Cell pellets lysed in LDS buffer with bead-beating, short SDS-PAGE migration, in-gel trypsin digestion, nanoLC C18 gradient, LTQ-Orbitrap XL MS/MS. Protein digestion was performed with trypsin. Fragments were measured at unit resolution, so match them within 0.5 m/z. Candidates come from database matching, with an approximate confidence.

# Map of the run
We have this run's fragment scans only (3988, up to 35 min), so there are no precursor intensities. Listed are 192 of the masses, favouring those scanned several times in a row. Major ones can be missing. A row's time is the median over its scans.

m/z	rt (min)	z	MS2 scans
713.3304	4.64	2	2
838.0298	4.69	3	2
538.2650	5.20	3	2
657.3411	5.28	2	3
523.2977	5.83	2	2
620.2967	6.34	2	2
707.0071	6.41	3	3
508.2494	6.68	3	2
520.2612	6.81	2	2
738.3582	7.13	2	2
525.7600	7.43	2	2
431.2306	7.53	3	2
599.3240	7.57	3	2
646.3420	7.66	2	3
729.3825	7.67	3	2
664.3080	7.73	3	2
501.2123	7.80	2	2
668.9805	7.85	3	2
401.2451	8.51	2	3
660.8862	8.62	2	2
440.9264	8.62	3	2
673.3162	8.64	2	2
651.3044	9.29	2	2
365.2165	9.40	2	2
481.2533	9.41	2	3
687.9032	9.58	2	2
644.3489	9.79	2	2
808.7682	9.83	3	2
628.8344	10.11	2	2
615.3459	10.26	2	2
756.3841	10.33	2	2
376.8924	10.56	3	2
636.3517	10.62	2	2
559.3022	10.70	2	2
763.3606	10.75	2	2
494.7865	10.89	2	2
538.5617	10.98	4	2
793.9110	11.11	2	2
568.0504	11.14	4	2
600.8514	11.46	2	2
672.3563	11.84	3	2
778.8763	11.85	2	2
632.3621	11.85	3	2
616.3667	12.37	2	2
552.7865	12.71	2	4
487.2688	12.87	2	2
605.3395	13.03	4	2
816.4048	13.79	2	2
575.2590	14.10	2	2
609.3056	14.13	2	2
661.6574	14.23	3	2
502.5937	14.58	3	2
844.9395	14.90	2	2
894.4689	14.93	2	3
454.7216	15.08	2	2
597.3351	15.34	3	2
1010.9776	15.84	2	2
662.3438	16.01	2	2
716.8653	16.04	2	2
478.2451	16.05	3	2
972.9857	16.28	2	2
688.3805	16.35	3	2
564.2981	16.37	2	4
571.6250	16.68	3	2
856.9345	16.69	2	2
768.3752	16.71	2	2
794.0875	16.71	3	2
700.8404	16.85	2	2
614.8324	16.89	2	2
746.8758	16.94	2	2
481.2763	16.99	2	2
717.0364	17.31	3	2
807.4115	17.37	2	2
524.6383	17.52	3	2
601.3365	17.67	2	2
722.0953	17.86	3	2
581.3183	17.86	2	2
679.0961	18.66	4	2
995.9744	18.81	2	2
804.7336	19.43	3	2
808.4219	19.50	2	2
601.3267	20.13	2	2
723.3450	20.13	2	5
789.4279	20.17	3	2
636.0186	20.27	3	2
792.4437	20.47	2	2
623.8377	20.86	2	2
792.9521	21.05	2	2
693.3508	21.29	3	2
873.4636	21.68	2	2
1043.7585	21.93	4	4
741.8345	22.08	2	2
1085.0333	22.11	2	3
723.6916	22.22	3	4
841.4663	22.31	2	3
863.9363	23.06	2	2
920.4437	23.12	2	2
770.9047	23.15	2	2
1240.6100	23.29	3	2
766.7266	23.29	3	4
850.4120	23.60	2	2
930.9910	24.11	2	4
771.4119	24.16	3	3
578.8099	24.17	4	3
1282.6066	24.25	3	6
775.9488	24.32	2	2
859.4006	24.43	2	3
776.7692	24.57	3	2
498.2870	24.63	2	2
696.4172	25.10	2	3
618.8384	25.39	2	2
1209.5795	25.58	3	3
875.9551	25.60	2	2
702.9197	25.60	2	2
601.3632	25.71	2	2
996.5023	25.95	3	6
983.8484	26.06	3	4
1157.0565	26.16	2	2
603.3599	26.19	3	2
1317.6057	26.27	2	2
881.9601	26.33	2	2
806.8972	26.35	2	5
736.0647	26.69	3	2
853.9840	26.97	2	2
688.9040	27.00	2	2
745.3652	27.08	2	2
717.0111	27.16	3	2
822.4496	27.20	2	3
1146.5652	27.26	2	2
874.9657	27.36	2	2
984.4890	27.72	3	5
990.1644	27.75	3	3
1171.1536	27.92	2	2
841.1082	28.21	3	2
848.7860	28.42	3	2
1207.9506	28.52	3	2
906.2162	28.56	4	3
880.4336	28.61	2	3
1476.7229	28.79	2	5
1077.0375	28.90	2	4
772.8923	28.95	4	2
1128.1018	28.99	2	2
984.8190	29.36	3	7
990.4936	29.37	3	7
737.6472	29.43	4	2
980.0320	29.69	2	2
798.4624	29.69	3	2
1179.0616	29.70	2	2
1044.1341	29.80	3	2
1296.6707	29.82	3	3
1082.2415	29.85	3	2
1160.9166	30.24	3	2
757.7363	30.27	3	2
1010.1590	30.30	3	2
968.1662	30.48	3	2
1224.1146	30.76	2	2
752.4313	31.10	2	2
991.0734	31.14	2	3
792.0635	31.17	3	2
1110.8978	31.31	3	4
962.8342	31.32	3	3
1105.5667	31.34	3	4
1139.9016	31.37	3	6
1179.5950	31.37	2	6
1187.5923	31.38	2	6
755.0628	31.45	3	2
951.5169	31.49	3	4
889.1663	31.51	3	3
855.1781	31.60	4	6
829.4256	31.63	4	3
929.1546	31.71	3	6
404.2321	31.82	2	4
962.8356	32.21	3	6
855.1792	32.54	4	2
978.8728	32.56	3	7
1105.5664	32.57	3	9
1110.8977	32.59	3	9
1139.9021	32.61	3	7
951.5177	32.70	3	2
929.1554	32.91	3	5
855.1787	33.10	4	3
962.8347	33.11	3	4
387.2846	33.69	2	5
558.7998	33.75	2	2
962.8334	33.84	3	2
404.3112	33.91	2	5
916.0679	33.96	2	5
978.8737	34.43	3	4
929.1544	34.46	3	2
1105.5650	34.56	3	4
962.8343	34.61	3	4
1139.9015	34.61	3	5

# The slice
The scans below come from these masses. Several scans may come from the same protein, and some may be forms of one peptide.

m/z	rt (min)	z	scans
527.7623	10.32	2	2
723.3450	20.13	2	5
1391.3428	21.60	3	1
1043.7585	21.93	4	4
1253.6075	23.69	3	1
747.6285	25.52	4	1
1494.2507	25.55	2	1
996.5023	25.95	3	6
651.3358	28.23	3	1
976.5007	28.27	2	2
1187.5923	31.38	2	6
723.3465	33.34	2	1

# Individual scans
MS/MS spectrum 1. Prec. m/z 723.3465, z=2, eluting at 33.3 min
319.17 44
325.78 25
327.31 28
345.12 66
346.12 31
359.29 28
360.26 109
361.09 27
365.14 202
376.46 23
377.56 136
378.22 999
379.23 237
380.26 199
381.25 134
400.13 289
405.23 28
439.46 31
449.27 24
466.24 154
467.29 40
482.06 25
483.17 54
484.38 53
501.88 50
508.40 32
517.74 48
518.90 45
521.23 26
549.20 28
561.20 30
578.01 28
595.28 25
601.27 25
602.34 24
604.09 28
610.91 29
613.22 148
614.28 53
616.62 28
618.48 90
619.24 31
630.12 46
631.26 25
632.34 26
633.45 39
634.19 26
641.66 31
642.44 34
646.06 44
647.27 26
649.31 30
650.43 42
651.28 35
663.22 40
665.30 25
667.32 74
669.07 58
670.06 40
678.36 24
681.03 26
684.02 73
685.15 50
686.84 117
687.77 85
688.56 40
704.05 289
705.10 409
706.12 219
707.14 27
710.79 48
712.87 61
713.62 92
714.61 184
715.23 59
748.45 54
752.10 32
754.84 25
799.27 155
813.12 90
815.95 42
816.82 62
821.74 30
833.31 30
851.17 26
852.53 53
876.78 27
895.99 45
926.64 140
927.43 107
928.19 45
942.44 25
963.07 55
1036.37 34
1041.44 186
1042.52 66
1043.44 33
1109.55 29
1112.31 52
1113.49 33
Candidates, best first:
1. YGLANQDAFFSGR (99%)
Protein: Outer membrane porin protein (R38712_02872, A0ABM9IP99, Ralstonia pickettii)
Peak labels:
m/z 319.17: y3
m/z 400.13: y7++
m/z 405.23: b4
m/z 466.24: y4
m/z 467.29: y4 iso1
m/z 595.28: y5-H2O
m/z 613.22: y5
m/z 614.28: y5 iso1
m/z 714.61: p-H2O++
m/z 799.27: y7
m/z 833.31: b8
m/z 1041.44: y9
m/z 1042.52: y9 iso1
m/z 1109.55: b10-H2O

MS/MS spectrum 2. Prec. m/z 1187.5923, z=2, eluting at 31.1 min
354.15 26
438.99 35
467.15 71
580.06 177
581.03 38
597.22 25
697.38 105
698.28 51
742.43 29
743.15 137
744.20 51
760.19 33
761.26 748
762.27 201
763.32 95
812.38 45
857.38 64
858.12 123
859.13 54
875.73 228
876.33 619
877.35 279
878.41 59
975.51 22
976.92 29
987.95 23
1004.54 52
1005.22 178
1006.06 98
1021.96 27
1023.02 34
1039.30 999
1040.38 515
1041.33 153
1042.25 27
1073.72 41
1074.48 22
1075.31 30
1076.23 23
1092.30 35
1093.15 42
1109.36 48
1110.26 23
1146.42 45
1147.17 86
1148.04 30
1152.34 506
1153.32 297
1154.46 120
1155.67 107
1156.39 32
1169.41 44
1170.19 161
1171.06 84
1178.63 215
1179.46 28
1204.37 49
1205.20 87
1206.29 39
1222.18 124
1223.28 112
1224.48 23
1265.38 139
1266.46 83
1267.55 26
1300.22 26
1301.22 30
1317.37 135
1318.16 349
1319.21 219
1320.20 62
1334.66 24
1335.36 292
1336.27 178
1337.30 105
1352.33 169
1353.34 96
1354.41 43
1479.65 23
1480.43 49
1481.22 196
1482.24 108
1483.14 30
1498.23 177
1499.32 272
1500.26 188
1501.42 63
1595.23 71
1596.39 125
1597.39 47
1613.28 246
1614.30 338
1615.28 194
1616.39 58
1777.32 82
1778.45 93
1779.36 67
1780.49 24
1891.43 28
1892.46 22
Candidates, best first:
1. QQNLLYDFSLIYDPM[Oxidation]AIASR (99%)
Protein: Outer membrane porin protein (R38712_02872, A0ABM9IP99, Ralstonia pickettii)
Peak labels:
m/z 354.15: b3-NH3
m/z 467.15: b4-NH3
m/z 580.06: b5-NH3
m/z 581.03: b5-NH3 iso1
m/z 597.22: b5
m/z 743.15: b6-NH3 or y7-H2O
m/z 760.19: b6
m/z 761.26: y7
m/z 762.27: y7 iso1
m/z 857.38: b7-H2O
m/z 858.12: b7-NH3
m/z 876.33: y8
m/z 877.35: y8 iso1
m/z 1005.22: b8-NH3
m/z 1006.06: b8-NH3 iso1
m/z 1039.30: y9
m/z 1040.38: y9 iso1
m/z 1092.30: b9-NH3
m/z 1109.36: b9
m/z 1110.26: b9 iso1
m/z 1152.34: y10
m/z 1153.32: y10 iso1
m/z 1178.63: p-H2O++
m/z 1204.37: b10-H2O
m/z 1222.18: b10
m/z 1223.28: b10 iso1
m/z 1265.38: y11
m/z 1266.46: y11 iso1
m/z 1317.37: b11-H2O
m/z 1335.36: b11
m/z 1336.27: b11 iso1
m/z 1352.33: y12
m/z 1353.34: y12 iso1
m/z 1480.43: b12-H2O
m/z 1499.32: y13
m/z 1500.26: y13 iso1
m/z 1614.30: y14
m/z 1615.28: y14 iso1

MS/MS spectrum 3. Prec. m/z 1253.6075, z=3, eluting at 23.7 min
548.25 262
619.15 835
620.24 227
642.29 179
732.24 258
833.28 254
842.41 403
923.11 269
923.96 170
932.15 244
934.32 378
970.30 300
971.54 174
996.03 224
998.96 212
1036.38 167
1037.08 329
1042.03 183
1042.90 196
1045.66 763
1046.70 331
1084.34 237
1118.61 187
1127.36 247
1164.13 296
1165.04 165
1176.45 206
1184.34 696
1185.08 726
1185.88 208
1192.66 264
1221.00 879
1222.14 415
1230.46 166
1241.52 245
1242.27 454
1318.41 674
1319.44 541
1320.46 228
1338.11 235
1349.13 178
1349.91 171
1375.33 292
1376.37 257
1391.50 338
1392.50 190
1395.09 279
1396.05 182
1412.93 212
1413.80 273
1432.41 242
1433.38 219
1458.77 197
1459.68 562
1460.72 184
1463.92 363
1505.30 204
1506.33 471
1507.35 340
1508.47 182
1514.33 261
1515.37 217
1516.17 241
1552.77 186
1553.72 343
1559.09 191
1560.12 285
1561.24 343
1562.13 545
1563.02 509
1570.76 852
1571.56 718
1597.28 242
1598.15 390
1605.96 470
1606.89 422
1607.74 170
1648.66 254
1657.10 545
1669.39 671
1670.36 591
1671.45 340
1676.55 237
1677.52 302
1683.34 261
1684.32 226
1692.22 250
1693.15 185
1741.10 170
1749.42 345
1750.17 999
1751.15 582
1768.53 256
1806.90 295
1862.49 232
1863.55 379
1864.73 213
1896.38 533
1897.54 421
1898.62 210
Candidates, best first:
1. LGREWSLGANYAGGPFSVGAVYDQSNQTTIATADNK (99%)
Protein: Outer membrane porin protein (R38712_02872, A0ABM9IP99, Ralstonia pickettii)
Peak labels:
m/z 548.25: y5
m/z 619.15: y6
m/z 620.24: y6 iso1
m/z 642.29: b5
m/z 732.24: y7
m/z 833.28: y8
m/z 842.41: b7
m/z 932.15: b18++
m/z 934.32: y9
m/z 970.30: b9
m/z 996.03: b20++
m/z 1036.38: b21-H2O++
m/z 1042.03: y20++
m/z 1045.66: b21++
m/z 1084.34: b10
m/z 1127.36: b22++
m/z 1164.13: y22++
m/z 1176.45: y11
m/z 1184.34: b23++
m/z 1192.66: y23++
m/z 1221.00: y24++
m/z 1230.46: b11-NH3
m/z 1318.41: b12
m/z 1319.44: b12 iso1
m/z 1338.11: y26++
m/z 1349.13: b26++
m/z 1375.33: b13
m/z 1376.37: b13 iso1
m/z 1391.50: y13
m/z 1392.50: y13 iso1
m/z 1395.09: y27++
m/z 1412.93: b27++
m/z 1432.41: b14
m/z 1433.38: b14 iso1
m/z 1459.68: y29++
m/z 1463.92: b28++
m/z 1506.33: y14
m/z 1507.35: y14 iso1
m/z 1514.33: b29++
m/z 1559.09: y31++
m/z 1570.76: b30++
m/z 1597.28: b31-H2O++
m/z 1605.96: b31++
m/z 1657.10: b32++
m/z 1669.39: y15
m/z 1670.36: y15 iso1
m/z 1676.55: b16
m/z 1677.52: b16 iso1
m/z 1683.34: b33-H2O++
m/z 1692.22: b33++
m/z 1750.17: b34++
m/z 1768.53: y16
m/z 1806.90: b35++

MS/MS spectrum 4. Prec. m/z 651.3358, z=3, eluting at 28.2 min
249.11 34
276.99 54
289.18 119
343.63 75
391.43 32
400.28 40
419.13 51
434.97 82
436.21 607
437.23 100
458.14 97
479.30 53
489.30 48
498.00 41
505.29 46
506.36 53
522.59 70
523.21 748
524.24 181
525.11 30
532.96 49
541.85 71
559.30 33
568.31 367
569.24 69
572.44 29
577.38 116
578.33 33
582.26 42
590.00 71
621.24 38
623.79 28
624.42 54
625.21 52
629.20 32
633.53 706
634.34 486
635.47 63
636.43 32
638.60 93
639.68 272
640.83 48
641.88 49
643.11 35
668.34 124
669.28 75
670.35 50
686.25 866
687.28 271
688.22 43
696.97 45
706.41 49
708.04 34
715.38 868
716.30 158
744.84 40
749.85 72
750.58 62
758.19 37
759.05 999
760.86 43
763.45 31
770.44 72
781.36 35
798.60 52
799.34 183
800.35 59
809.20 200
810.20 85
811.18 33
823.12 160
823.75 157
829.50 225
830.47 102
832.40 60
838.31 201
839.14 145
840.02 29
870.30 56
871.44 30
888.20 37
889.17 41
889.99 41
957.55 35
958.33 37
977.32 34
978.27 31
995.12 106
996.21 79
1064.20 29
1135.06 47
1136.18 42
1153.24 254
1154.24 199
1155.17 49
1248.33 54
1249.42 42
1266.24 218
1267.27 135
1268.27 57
Candidates, best first:
1. YIGTFGGLSVSALYSFNR (99%)
Protein: Outer membrane porin protein (R38712_02872, A0ABM9IP99, Ralstonia pickettii)
Peak labels:
m/z 249.11: a2
m/z 276.99: b2
m/z 289.18: y2
m/z 434.97: b4
m/z 436.21: y3
m/z 437.23: y3 iso1
m/z 523.21: y4
m/z 524.24: y4 iso1
m/z 568.31: b12-H2O++
m/z 577.38: b12++
m/z 582.26: b5
m/z 621.24: b6-H2O
m/z 633.53: b13++
m/z 668.34: y5-H2O or a7
m/z 686.25: y5
m/z 687.28: y5 iso1
m/z 715.38: b14++
m/z 759.05: b15++
m/z 799.34: y6
m/z 800.35: y6 iso1
m/z 809.20: b8
m/z 829.50: y16-H2O++
m/z 838.31: y16++
m/z 870.30: y7
m/z 871.44: y7 iso1
m/z 957.55: y8

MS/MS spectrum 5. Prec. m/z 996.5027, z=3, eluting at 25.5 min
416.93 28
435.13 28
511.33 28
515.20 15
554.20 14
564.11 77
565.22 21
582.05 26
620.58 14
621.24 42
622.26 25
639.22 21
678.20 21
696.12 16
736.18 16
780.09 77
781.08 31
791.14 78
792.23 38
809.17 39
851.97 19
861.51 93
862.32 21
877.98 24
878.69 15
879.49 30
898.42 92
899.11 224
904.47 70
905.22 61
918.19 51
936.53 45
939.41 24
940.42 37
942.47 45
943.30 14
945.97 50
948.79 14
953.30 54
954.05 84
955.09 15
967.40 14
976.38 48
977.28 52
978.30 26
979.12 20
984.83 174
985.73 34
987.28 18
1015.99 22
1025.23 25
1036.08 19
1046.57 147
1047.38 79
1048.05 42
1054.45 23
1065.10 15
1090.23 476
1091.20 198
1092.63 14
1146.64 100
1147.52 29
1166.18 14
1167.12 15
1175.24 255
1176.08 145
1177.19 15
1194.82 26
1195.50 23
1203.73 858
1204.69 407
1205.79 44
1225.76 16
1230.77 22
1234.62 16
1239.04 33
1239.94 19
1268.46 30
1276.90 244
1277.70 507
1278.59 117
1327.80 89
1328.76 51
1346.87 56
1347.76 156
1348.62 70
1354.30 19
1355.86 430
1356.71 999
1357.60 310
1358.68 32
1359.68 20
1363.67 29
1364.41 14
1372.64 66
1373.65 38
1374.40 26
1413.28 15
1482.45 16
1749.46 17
Candidates, best first:
1. YIGTFGGLSVSALYSFNRDGNEQPGLPK (99%)
Protein: Outer membrane porin protein (R38712_02872, A0ABM9IP99, Ralstonia pickettii)
Peak labels:
m/z 435.13: b4
m/z 511.33: y5
m/z 780.09: y14++
m/z 861.51: y15++
m/z 918.19: y16++
m/z 939.41: y9
m/z 1025.23: b19++
m/z 1046.57: y19++
m/z 1054.45: y10
m/z 1090.23: y20++
m/z 1146.64: y21++
m/z 1175.24: b22++ or y22++
m/z 1203.73: y23++
m/z 1239.04: b23++
m/z 1276.90: y24++
m/z 1327.80: y25++
m/z 1355.86: y26++
m/z 1372.64: b26++

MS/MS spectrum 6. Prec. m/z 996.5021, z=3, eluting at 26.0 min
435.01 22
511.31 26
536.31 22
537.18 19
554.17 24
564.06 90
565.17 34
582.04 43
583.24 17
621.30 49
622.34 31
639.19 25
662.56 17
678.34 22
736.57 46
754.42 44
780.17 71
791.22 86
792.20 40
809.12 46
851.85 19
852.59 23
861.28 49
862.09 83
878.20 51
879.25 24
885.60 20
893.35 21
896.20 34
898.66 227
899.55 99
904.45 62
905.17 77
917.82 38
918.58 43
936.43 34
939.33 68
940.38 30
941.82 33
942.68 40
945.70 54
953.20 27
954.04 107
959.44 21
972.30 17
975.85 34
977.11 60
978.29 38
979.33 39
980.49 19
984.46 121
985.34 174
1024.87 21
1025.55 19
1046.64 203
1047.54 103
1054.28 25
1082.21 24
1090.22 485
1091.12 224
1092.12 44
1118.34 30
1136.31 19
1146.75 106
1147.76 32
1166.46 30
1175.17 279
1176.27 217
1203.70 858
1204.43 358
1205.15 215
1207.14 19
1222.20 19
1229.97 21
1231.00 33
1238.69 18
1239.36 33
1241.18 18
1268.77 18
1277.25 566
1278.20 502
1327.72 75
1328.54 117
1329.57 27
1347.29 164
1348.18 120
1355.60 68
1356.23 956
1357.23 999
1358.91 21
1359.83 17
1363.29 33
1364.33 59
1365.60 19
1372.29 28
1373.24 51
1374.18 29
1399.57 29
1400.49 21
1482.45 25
Same precursor as scan 5. The peaks in common include scan 5's y5, y19++, y20++, y21++, y23++, y24++, y25++ and y26++.
Candidates, best first:
1. YIGTFGGLSVSALYSFNRDGNEQPGLPK (99%)
Protein: Outer membrane porin protein (R38712_02872, A0ABM9IP99, Ralstonia pickettii)
Peak labels:
m/z 511.31: y5
m/z 678.34: b7-H2O
m/z 898.66: y26-H2O+++
m/z 1046.64: y19++
m/z 1090.22: y20++
m/z 1146.75: y21++
m/z 1175.17: b22++ or y22++
m/z 1203.70: y23++
m/z 1277.25: y24++
m/z 1327.72: y25++
m/z 1347.29: y26-H2O++
m/z 1356.23: y26++

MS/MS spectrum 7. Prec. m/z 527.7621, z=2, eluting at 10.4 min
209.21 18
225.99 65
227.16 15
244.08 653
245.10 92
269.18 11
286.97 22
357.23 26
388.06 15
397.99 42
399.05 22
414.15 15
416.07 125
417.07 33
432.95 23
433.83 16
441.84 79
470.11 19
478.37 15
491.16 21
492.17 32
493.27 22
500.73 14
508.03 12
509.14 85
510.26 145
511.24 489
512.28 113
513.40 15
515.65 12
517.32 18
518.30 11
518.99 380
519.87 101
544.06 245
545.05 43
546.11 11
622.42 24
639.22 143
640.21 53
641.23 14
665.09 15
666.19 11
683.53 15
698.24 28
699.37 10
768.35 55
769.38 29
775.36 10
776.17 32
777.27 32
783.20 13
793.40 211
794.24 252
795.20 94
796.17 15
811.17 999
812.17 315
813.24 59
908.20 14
Candidates, best first:
1. DGNEQPGLPK (99%)
Protein: Outer membrane porin protein (R38712_02872, A0ABM9IP99, Ralstonia pickettii)
Peak labels:
m/z 225.99: y2-H2O
m/z 244.08: y2
m/z 286.97: b3
m/z 357.23: y3
m/z 397.99: b4-H2O
m/z 416.07: b4
m/z 417.07: b4 iso1
m/z 441.84: y8++
m/z 511.24: y5
m/z 512.28: y5 iso1
m/z 518.99: p-H2O++
m/z 544.06: b5
m/z 545.05: b5 iso1
m/z 639.22: y6
m/z 640.21: y6 iso1
m/z 698.24: b7
m/z 699.37: b7 iso1
m/z 768.35: y7
m/z 769.38: y7 iso1
m/z 793.40: b8-H2O
m/z 794.24: b8-NH3
m/z 795.20: b8-NH3 iso1
m/z 811.17: b8
m/z 812.17: b8 iso1

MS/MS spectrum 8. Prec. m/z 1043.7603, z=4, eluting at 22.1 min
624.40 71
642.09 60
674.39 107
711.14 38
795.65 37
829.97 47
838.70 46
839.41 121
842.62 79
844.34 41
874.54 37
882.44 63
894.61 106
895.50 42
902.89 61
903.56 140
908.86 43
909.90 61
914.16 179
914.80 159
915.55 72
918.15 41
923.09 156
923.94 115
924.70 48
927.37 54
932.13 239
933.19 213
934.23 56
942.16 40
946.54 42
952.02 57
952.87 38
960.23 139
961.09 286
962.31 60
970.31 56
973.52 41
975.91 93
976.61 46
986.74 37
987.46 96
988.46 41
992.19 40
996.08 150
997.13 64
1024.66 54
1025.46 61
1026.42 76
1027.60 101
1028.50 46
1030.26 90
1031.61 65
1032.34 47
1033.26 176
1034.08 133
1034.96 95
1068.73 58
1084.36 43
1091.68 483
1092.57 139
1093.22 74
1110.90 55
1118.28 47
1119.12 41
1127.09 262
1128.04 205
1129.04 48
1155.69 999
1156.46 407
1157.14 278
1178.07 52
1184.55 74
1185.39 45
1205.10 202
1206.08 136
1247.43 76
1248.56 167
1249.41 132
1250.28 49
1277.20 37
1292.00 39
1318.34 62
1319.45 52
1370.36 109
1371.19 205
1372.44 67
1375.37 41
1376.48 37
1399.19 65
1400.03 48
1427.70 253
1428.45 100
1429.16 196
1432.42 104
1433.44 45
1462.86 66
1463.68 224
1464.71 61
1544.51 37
Relative to scan 3, this peptide measures about 413.21 Da heavier. Shared peaks include that scan's b18++ and b20++. Shifted by that mass, divided by the ion's charge: scan 3's y23++ to 1399.19 (y26++ here), y24++ to 1427.70 (y27++ here).
Candidates, best first:
1. LGREWSLGANYAGGPFSVGAVYDQSNQTTIATADNKEQR (99%)
Protein: Outer membrane porin protein (R38712_02872, A0ABM9IP99, Ralstonia pickettii)
Peak labels:
m/z 674.39: y5
m/z 839.41: b16++ or y15++
m/z 932.13: b18++
m/z 975.91: y28+++
m/z 996.08: b20++
m/z 1030.26: y29+++
m/z 1091.68: y19++
m/z 1127.09: y20++ or b22++
m/z 1155.69: y21++
m/z 1205.10: y22++
m/z 1248.56: y23++ or b24++
m/z 1399.19: y26++
m/z 1427.70: y27++
m/z 1463.68: b28++ or y28++

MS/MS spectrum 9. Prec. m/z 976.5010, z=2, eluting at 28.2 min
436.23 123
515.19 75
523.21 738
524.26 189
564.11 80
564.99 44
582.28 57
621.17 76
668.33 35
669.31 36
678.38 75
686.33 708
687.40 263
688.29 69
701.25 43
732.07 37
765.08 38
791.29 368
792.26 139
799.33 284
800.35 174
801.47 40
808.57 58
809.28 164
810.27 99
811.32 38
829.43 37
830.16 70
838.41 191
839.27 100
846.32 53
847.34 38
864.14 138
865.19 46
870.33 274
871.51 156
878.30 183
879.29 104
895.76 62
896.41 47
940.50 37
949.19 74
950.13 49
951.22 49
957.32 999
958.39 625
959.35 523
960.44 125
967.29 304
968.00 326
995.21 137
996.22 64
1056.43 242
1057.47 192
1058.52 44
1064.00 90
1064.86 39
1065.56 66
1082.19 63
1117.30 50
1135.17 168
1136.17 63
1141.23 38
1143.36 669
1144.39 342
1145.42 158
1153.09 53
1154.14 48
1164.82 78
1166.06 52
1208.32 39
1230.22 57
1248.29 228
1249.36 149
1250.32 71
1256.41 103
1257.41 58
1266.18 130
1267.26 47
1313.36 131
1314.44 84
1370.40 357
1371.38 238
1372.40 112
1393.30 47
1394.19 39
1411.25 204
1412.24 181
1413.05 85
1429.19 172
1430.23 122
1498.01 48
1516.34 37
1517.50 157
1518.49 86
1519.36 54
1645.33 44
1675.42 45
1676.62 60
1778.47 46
Same neutral mass as scan 4, at another charge and at about the same time. Shared peaks include scan 4's b8, y3, y4, y5, y6, y7, y8 and y16++.
Candidates, best first:
1. YIGTFGGLSVSALYSFNR (99%)
Protein: Outer membrane porin protein (R38712_02872, A0ABM9IP99, Ralstonia pickettii)
Peak labels:
m/z 436.23: y3
m/z 523.21: y4
m/z 524.26: y4 iso1
m/z 564.11: b5-H2O
m/z 582.28: b5
m/z 621.17: b6-H2O
m/z 669.31: y5-NH3
m/z 678.38: b7-H2O
m/z 686.33: y5
m/z 687.40: y5 iso1
m/z 791.29: b8-H2O
m/z 792.26: b8-H2O iso1
m/z 799.33: y6
m/z 800.35: y6 iso1
m/z 809.28: b8
m/z 810.27: b8 iso1
m/z 838.41: y16++
m/z 870.33: y7
m/z 871.51: y7 iso1
m/z 878.30: b9-H2O
m/z 879.29: b9-H2O iso1
m/z 896.41: b9
m/z 957.32: y8
m/z 958.39: y8 iso1
m/z 967.29: p-H2O++
m/z 995.21: b10
m/z 996.22: b10 iso1
m/z 1056.43: y9
m/z 1057.47: y9 iso1
m/z 1143.36: y10
m/z 1144.39: y10 iso1
m/z 1256.41: y11
m/z 1257.41: y11 iso1
m/z 1313.36: y12
m/z 1314.44: y12 iso1
m/z 1370.40: y13
m/z 1371.38: y13 iso1
m/z 1517.50: y14
m/z 1518.49: y14 iso1

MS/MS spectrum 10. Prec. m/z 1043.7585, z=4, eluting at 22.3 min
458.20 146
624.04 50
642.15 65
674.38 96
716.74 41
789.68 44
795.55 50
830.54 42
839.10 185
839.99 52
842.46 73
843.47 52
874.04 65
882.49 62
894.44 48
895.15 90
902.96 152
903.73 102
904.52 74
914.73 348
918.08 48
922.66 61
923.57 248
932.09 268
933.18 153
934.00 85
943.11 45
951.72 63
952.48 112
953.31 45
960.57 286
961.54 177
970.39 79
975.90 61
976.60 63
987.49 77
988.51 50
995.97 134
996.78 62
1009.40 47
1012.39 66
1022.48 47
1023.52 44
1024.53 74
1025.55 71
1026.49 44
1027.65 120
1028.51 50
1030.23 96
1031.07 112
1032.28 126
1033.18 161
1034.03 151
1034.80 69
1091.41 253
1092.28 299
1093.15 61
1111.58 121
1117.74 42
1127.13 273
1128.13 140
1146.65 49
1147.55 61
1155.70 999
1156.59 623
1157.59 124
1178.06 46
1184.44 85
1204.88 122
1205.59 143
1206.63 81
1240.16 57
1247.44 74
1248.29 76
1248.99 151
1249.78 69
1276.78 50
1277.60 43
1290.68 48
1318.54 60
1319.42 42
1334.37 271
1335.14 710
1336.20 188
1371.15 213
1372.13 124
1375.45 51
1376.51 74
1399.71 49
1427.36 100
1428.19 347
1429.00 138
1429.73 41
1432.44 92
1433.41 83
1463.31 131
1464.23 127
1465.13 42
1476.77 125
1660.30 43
Same precursor as scan 8 and at about the same time. The peaks in common include that scan's b18++, b20++, y5, y19++, y21++ and y29+++.
Candidates, best first:
1. LGREWSLGANYAGGPFSVGAVYDQSNQTTIATADNKEQR (99%)
Protein: Outer membrane porin protein (R38712_02872, A0ABM9IP99, Ralstonia pickettii)
Peak labels:
m/z 674.38: y5
m/z 839.10: b16++ or y15++
m/z 902.96: y16++
m/z 932.09: b18++
m/z 952.48: b9-H2O or y27+++
m/z 960.57: b19++ or y17++
m/z 970.39: b9
m/z 995.97: b20++
m/z 1030.23: y29+++
m/z 1032.28: y9
m/z 1091.41: y19++
m/z 1127.13: y20++ or b22++
m/z 1155.70: y21++
m/z 1184.44: b23++
m/z 1248.99: y23++ or b24++
m/z 1318.54: b12
m/z 1319.42: b12 iso1
m/z 1371.15: y25++
m/z 1463.31: y28++

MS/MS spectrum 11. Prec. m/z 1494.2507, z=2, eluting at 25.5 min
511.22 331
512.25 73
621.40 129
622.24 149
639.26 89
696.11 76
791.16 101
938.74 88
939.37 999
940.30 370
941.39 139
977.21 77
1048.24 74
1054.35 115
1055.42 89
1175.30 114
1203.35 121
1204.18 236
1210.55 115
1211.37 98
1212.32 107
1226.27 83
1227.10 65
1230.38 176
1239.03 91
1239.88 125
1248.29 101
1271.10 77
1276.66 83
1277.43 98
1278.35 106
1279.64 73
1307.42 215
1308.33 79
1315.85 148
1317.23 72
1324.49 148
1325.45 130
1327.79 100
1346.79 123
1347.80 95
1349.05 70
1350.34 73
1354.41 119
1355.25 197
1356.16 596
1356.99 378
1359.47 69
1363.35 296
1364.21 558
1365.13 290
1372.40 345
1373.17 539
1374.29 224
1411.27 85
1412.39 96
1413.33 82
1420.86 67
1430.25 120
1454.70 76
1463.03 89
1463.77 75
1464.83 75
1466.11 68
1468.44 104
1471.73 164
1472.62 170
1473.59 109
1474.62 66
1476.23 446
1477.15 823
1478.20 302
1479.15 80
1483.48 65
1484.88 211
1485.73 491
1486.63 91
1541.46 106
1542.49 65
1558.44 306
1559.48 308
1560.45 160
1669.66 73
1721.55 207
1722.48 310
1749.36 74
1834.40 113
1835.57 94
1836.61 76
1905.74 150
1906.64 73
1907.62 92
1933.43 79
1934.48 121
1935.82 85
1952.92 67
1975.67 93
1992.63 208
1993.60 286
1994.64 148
Same neutral mass as scan 5, in a different charge state and at about the same time. Recurring here: that scan's b23++, b26++, y5, y9, y23++ and y26++.
Candidates, best first:
1. YIGTFGGLSVSALYSFNRDGNEQPGLPK (99%)
Protein: Outer membrane porin protein (R38712_02872, A0ABM9IP99, Ralstonia pickettii)
Peak labels:
m/z 511.22: y5
m/z 512.25: y5 iso1
m/z 639.26: y6 or b6
m/z 696.11: b7
m/z 791.16: b8-H2O
m/z 939.37: y9
m/z 940.30: y9 iso1
m/z 977.21: b10-H2O
m/z 1054.35: y10 or a11
m/z 1203.35: y23++
m/z 1210.55: y11
m/z 1211.37: y11 iso1
m/z 1239.03: b23++
m/z 1248.29: b13-H2O
m/z 1324.49: y12
m/z 1325.45: y12 iso1
m/z 1356.16: y26++
m/z 1372.40: b26++
m/z 1471.73: y13
m/z 1472.62: y13 iso1
m/z 1484.88: p-H2O++
m/z 1541.46: y14-NH3
m/z 1542.49: y14-NH3 iso1
m/z 1558.44: y14
m/z 1559.48: y14 iso1
m/z 1721.55: y15
m/z 1905.74: y17
m/z 1906.64: y17 iso1
m/z 1975.67: y18-NH3
m/z 1992.63: y18
m/z 1993.60: y18 iso1

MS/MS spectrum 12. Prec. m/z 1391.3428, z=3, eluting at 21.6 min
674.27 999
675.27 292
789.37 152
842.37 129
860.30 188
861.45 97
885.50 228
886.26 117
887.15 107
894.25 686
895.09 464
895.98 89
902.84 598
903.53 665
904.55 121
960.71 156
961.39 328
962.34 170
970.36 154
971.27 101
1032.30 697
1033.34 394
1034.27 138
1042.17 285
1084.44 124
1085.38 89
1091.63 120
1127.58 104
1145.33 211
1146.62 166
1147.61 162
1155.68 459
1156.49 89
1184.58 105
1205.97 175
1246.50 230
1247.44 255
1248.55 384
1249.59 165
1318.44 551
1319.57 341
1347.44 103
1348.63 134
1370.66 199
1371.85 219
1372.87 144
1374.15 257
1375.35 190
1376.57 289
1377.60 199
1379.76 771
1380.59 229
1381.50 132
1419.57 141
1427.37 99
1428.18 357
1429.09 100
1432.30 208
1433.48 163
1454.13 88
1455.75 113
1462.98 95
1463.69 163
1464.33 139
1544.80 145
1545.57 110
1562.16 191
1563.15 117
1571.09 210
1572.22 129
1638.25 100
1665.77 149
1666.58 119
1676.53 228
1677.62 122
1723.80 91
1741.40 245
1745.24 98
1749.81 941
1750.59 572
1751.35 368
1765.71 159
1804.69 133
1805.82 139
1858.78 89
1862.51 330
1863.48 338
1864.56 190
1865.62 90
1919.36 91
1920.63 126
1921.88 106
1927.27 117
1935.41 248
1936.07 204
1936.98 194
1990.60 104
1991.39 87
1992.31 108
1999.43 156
Same neutral mass as scan 10, in a different charge state. Recurring here: that scan's b23++, y5, y9, y16++, y19++, y21++, y25++ and y28++.
Candidates, best first:
1. LGREWSLGANYAGGPFSVGAVYDQSNQTTIATADNKEQR (99%)
Protein: Outer membrane porin protein (R38712_02872, A0ABM9IP99, Ralstonia pickettii)
Peak labels:
m/z 674.27: y5
m/z 675.27: y5 iso1
m/z 789.37: y6
m/z 842.37: b7
m/z 860.30: y7
m/z 861.45: y7 iso1
m/z 902.84: y16++
m/z 961.39: y8
m/z 962.34: y8 iso1
m/z 970.36: b9
m/z 971.27: b9 iso1
m/z 1032.30: y9
m/z 1033.34: y9 iso1
m/z 1084.44: b10
m/z 1085.38: b10 iso1
m/z 1091.63: y19++
m/z 1145.33: y10
m/z 1155.68: y21++
m/z 1184.58: b23++
m/z 1246.50: y11
m/z 1247.44: b11
m/z 1248.55: y23++ or b24++
m/z 1318.44: b12
m/z 1319.57: b12 iso1
m/z 1347.44: y12
m/z 1370.66: y25++
m/z 1428.18: y27++
m/z 1462.98: y28++
m/z 1463.69: b28++
m/z 1544.80: y29++
m/z 1665.77: y32++
m/z 1676.53: y15 or b16
m/z 1749.81: b34++
m/z 1765.71: y34++
m/z 1804.69: y16
m/z 1805.82: y16 iso1
m/z 1858.78: y35++
m/z 1935.41: b37++
m/z 1999.43: b38++

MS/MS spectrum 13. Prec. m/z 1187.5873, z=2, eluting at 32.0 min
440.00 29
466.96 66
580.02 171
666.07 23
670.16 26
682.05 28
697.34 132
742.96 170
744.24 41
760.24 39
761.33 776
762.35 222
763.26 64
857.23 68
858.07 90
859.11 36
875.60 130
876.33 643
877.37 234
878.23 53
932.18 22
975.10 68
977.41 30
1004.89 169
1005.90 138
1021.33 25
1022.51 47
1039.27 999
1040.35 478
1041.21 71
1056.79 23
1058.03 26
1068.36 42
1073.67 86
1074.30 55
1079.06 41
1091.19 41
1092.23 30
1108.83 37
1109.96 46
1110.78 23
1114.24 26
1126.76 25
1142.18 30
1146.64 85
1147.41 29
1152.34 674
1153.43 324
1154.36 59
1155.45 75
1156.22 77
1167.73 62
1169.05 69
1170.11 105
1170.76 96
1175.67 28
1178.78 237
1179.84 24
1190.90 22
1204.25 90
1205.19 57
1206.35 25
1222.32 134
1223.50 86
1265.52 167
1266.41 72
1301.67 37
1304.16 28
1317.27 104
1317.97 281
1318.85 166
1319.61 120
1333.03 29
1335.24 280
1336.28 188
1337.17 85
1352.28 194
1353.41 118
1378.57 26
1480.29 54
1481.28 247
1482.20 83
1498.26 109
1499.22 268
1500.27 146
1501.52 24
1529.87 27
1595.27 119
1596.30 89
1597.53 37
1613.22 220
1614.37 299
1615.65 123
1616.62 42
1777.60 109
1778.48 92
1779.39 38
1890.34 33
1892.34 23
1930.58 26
The same precursor as scan 2. Recurring here: that scan's b10, y7, y8, y9, y10, y11, y12 and y14.
Candidates, best first:
1. QQNLLYDFSLIYDPM[Oxidation]AIASR (90%)
Protein: Outer membrane porin protein (R38712_02872, A0ABM9IP99, Ralstonia pickettii)
Peak labels:
m/z 466.96: b4-NH3
m/z 580.02: b5-NH3
m/z 744.24: y7-NH3
m/z 760.24: b6
m/z 761.33: y7
m/z 762.35: y7 iso1
m/z 857.23: b7-H2O
m/z 858.07: b7-NH3 or y8-H2O
m/z 876.33: y8
m/z 877.37: y8 iso1
m/z 1021.33: y9-H2O
m/z 1039.27: y9
m/z 1040.35: y9 iso1
m/z 1091.19: b9-H2O
m/z 1152.34: y10
m/z 1153.43: y10 iso1
m/z 1204.25: b10-H2O
m/z 1205.19: b10-H2O iso1
m/z 1222.32: b10
m/z 1223.50: b10 iso1
m/z 1265.52: y11
m/z 1266.41: y11 iso1
m/z 1352.28: y12
m/z 1353.41: y12 iso1
m/z 1614.37: y14
m/z 1777.60: y15
m/z 1778.48: y15 iso1

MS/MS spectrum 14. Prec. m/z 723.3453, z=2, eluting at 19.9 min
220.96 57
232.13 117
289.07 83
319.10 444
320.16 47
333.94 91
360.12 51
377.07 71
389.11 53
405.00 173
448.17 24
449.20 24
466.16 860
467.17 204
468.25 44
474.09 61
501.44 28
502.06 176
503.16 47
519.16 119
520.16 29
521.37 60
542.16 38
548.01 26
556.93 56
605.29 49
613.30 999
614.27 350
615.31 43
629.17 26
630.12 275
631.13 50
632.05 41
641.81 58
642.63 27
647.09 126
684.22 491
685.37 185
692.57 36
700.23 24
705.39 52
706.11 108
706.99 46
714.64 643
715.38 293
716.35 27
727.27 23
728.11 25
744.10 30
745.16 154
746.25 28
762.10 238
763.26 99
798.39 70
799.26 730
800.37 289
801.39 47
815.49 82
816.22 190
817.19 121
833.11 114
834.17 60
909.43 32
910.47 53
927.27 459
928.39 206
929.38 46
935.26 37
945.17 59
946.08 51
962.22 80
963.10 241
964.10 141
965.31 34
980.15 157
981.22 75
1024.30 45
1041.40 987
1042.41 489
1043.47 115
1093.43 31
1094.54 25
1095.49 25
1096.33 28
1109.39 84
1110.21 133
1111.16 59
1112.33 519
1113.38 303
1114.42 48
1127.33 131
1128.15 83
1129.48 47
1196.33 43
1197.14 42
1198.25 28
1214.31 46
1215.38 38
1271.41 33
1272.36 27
Same precursor as scan 1, but 13 min earlier. Recurring here: that scan's b4, y3, y4, y7 and y9.
Candidates, best first:
1. YGLANQDAFFSGR (99%)
Protein: Outer membrane porin protein (R38712_02872, A0ABM9IP99, Ralstonia pickettii)
Peak labels:
m/z 220.96: b2
m/z 232.13: y2
m/z 319.10: y3
m/z 333.94: b3
m/z 377.07: a4
m/z 405.00: b4
m/z 448.17: y4-H2O
m/z 466.16: y4
m/z 467.17: y4 iso1
m/z 502.06: b5-NH3
m/z 503.16: b5-NH3 iso1
m/z 519.16: b5
m/z 520.16: b5 iso1
m/z 613.30: y5 or y11++
m/z 629.17: b6-H2O
m/z 630.12: b6-NH3
m/z 631.13: b6-NH3 iso1
m/z 647.09: b6
m/z 684.22: y6
m/z 685.37: y6 iso1
m/z 714.64: p-H2O++
m/z 745.16: b7-NH3
m/z 746.25: b7-NH3 iso1
m/z 762.10: b7
m/z 763.26: b7 iso1
m/z 799.26: y7
m/z 800.37: y7 iso1
m/z 816.22: b8-NH3
m/z 817.19: b8-NH3 iso1
m/z 927.27: y8
m/z 928.39: y8 iso1
m/z 1024.30: y9-NH3
m/z 1041.40: y9
m/z 1042.41: y9 iso1
m/z 1109.39: b10-H2O
m/z 1112.33: y10
m/z 1113.38: y10 iso1
m/z 1127.33: b10
m/z 1128.15: b10 iso1
m/z 1196.33: b11-H2O
m/z 1271.41: b12
m/z 1272.36: b12 iso1

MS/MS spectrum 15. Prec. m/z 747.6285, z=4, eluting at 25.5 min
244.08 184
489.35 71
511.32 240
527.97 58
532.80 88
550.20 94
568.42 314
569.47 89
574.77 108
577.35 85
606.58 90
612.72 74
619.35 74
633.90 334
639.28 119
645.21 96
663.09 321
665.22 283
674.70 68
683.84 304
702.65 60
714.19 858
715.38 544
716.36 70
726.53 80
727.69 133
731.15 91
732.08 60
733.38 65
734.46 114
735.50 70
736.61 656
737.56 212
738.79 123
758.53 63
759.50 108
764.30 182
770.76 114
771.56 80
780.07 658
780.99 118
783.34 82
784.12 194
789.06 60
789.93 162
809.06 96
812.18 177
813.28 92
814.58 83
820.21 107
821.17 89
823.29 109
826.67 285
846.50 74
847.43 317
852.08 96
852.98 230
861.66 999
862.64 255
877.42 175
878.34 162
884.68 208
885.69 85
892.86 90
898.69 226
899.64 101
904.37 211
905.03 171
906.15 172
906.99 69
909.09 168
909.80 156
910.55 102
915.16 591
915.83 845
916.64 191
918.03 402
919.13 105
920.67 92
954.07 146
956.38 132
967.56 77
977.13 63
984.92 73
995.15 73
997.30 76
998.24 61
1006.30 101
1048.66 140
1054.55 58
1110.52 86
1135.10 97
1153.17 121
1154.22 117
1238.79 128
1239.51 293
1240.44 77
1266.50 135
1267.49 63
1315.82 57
Same neutral mass as scan 5, at another charge and at about the same time. The peaks in common include that scan's y5, y10, y14++, y15++ and y16++.
Candidates, best first:
1. YIGTFGGLSVSALYSFNRDGNEQPGLPK (99%)
Protein: Outer membrane porin protein (R38712_02872, A0ABM9IP99, Ralstonia pickettii)
Peak labels:
m/z 244.08: y2
m/z 511.32: y5
m/z 527.97: y10++
m/z 574.77: y15+++
m/z 633.90: b13++
m/z 639.28: b6 or y6
m/z 663.09: y12++
m/z 665.22: y18+++
m/z 736.61: y13++
m/z 780.07: y14++
m/z 861.66: y15++
m/z 918.03: y16++
m/z 997.30: y18++
m/z 1054.55: y10
m/z 1110.52: b21++
m/z 1266.50: b13
m/z 1267.49: b13 iso1

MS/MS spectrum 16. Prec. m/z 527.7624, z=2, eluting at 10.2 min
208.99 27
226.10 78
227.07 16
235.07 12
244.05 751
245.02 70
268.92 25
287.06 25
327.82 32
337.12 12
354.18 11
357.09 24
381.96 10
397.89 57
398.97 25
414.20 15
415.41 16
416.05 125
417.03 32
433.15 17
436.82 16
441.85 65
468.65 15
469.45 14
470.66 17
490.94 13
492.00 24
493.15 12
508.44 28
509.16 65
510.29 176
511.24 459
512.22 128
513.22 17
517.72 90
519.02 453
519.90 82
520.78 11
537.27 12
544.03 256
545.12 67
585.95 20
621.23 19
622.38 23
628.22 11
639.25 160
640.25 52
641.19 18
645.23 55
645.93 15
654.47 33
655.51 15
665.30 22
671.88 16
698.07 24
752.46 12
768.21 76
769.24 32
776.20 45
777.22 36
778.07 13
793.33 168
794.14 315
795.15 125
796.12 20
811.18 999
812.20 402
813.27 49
Same precursor as scan 7 and at about the same time. Shared peaks include scan 7's b5, b7, b8, y2, y3, y5, y6 and y7.
Candidates, best first:
1. DGNEQPGLPK (99%)
Protein: Outer membrane porin protein (R38712_02872, A0ABM9IP99, Ralstonia pickettii)
Peak labels:
m/z 226.10: y2-H2O
m/z 244.05: y2
m/z 268.92: b3-H2O
m/z 287.06: b3
m/z 357.09: y3
m/z 416.05: b4
m/z 417.03: b4 iso1
m/z 511.24: y5
m/z 512.22: y5 iso1
m/z 519.02: p-H2O++
m/z 544.03: b5
m/z 545.12: b5 iso1
m/z 639.25: y6
m/z 640.25: y6 iso1
m/z 698.07: b7
m/z 768.21: y7
m/z 769.24: y7 iso1
m/z 793.33: b8-H2O
m/z 811.18: b8
m/z 812.20: b8 iso1

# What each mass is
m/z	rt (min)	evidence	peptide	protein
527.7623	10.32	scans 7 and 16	DGNEQPGLPK	Outer membrane porin protein (A0ABM9IP99)
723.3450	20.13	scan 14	YGLANQDAFFSGR	Outer membrane porin protein (A0ABM9IP99)
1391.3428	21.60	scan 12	LGREWSLGANYAGGPFSVGAVYDQSNQTTIATADNKEQR	Outer membrane porin protein (A0ABM9IP99)
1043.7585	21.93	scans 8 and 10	LGREWSLGANYAGGPFSVGAVYDQSNQTTIATADNKEQR	Outer membrane porin protein (A0ABM9IP99)
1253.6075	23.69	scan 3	LGREWSLGANYAGGPFSVGAVYDQSNQTTIATADNK	Outer membrane porin protein (A0ABM9IP99)
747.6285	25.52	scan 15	YIGTFGGLSVSALYSFNRDGNEQPGLPK	Outer membrane porin protein (A0ABM9IP99)
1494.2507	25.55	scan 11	YIGTFGGLSVSALYSFNRDGNEQPGLPK	Outer membrane porin protein (A0ABM9IP99)
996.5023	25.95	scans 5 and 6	YIGTFGGLSVSALYSFNRDGNEQPGLPK	Outer membrane porin protein (A0ABM9IP99)
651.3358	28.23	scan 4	YIGTFGGLSVSALYSFNR	Outer membrane porin protein (A0ABM9IP99)
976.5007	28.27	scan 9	YIGTFGGLSVSALYSFNR	Outer membrane porin protein (A0ABM9IP99)
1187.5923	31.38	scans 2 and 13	QQNLLYDFSLIYDPM[Oxidation]AIASR	Outer membrane porin protein (A0ABM9IP99)
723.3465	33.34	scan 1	YGLANQDAFFSGR	Outer membrane porin protein (A0ABM9IP99)

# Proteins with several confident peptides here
- Scans 1, 2, 3, 4, 5, 6, 7, 8, 9, 10, 11, 12, 13, 14, 15 and 16: 7 peptides of Outer membrane porin protein (R38712_02872, A0ABM9IP99, Ralstonia pickettii). These scans cover residues 119-151 and 158-224 of its 374 residues.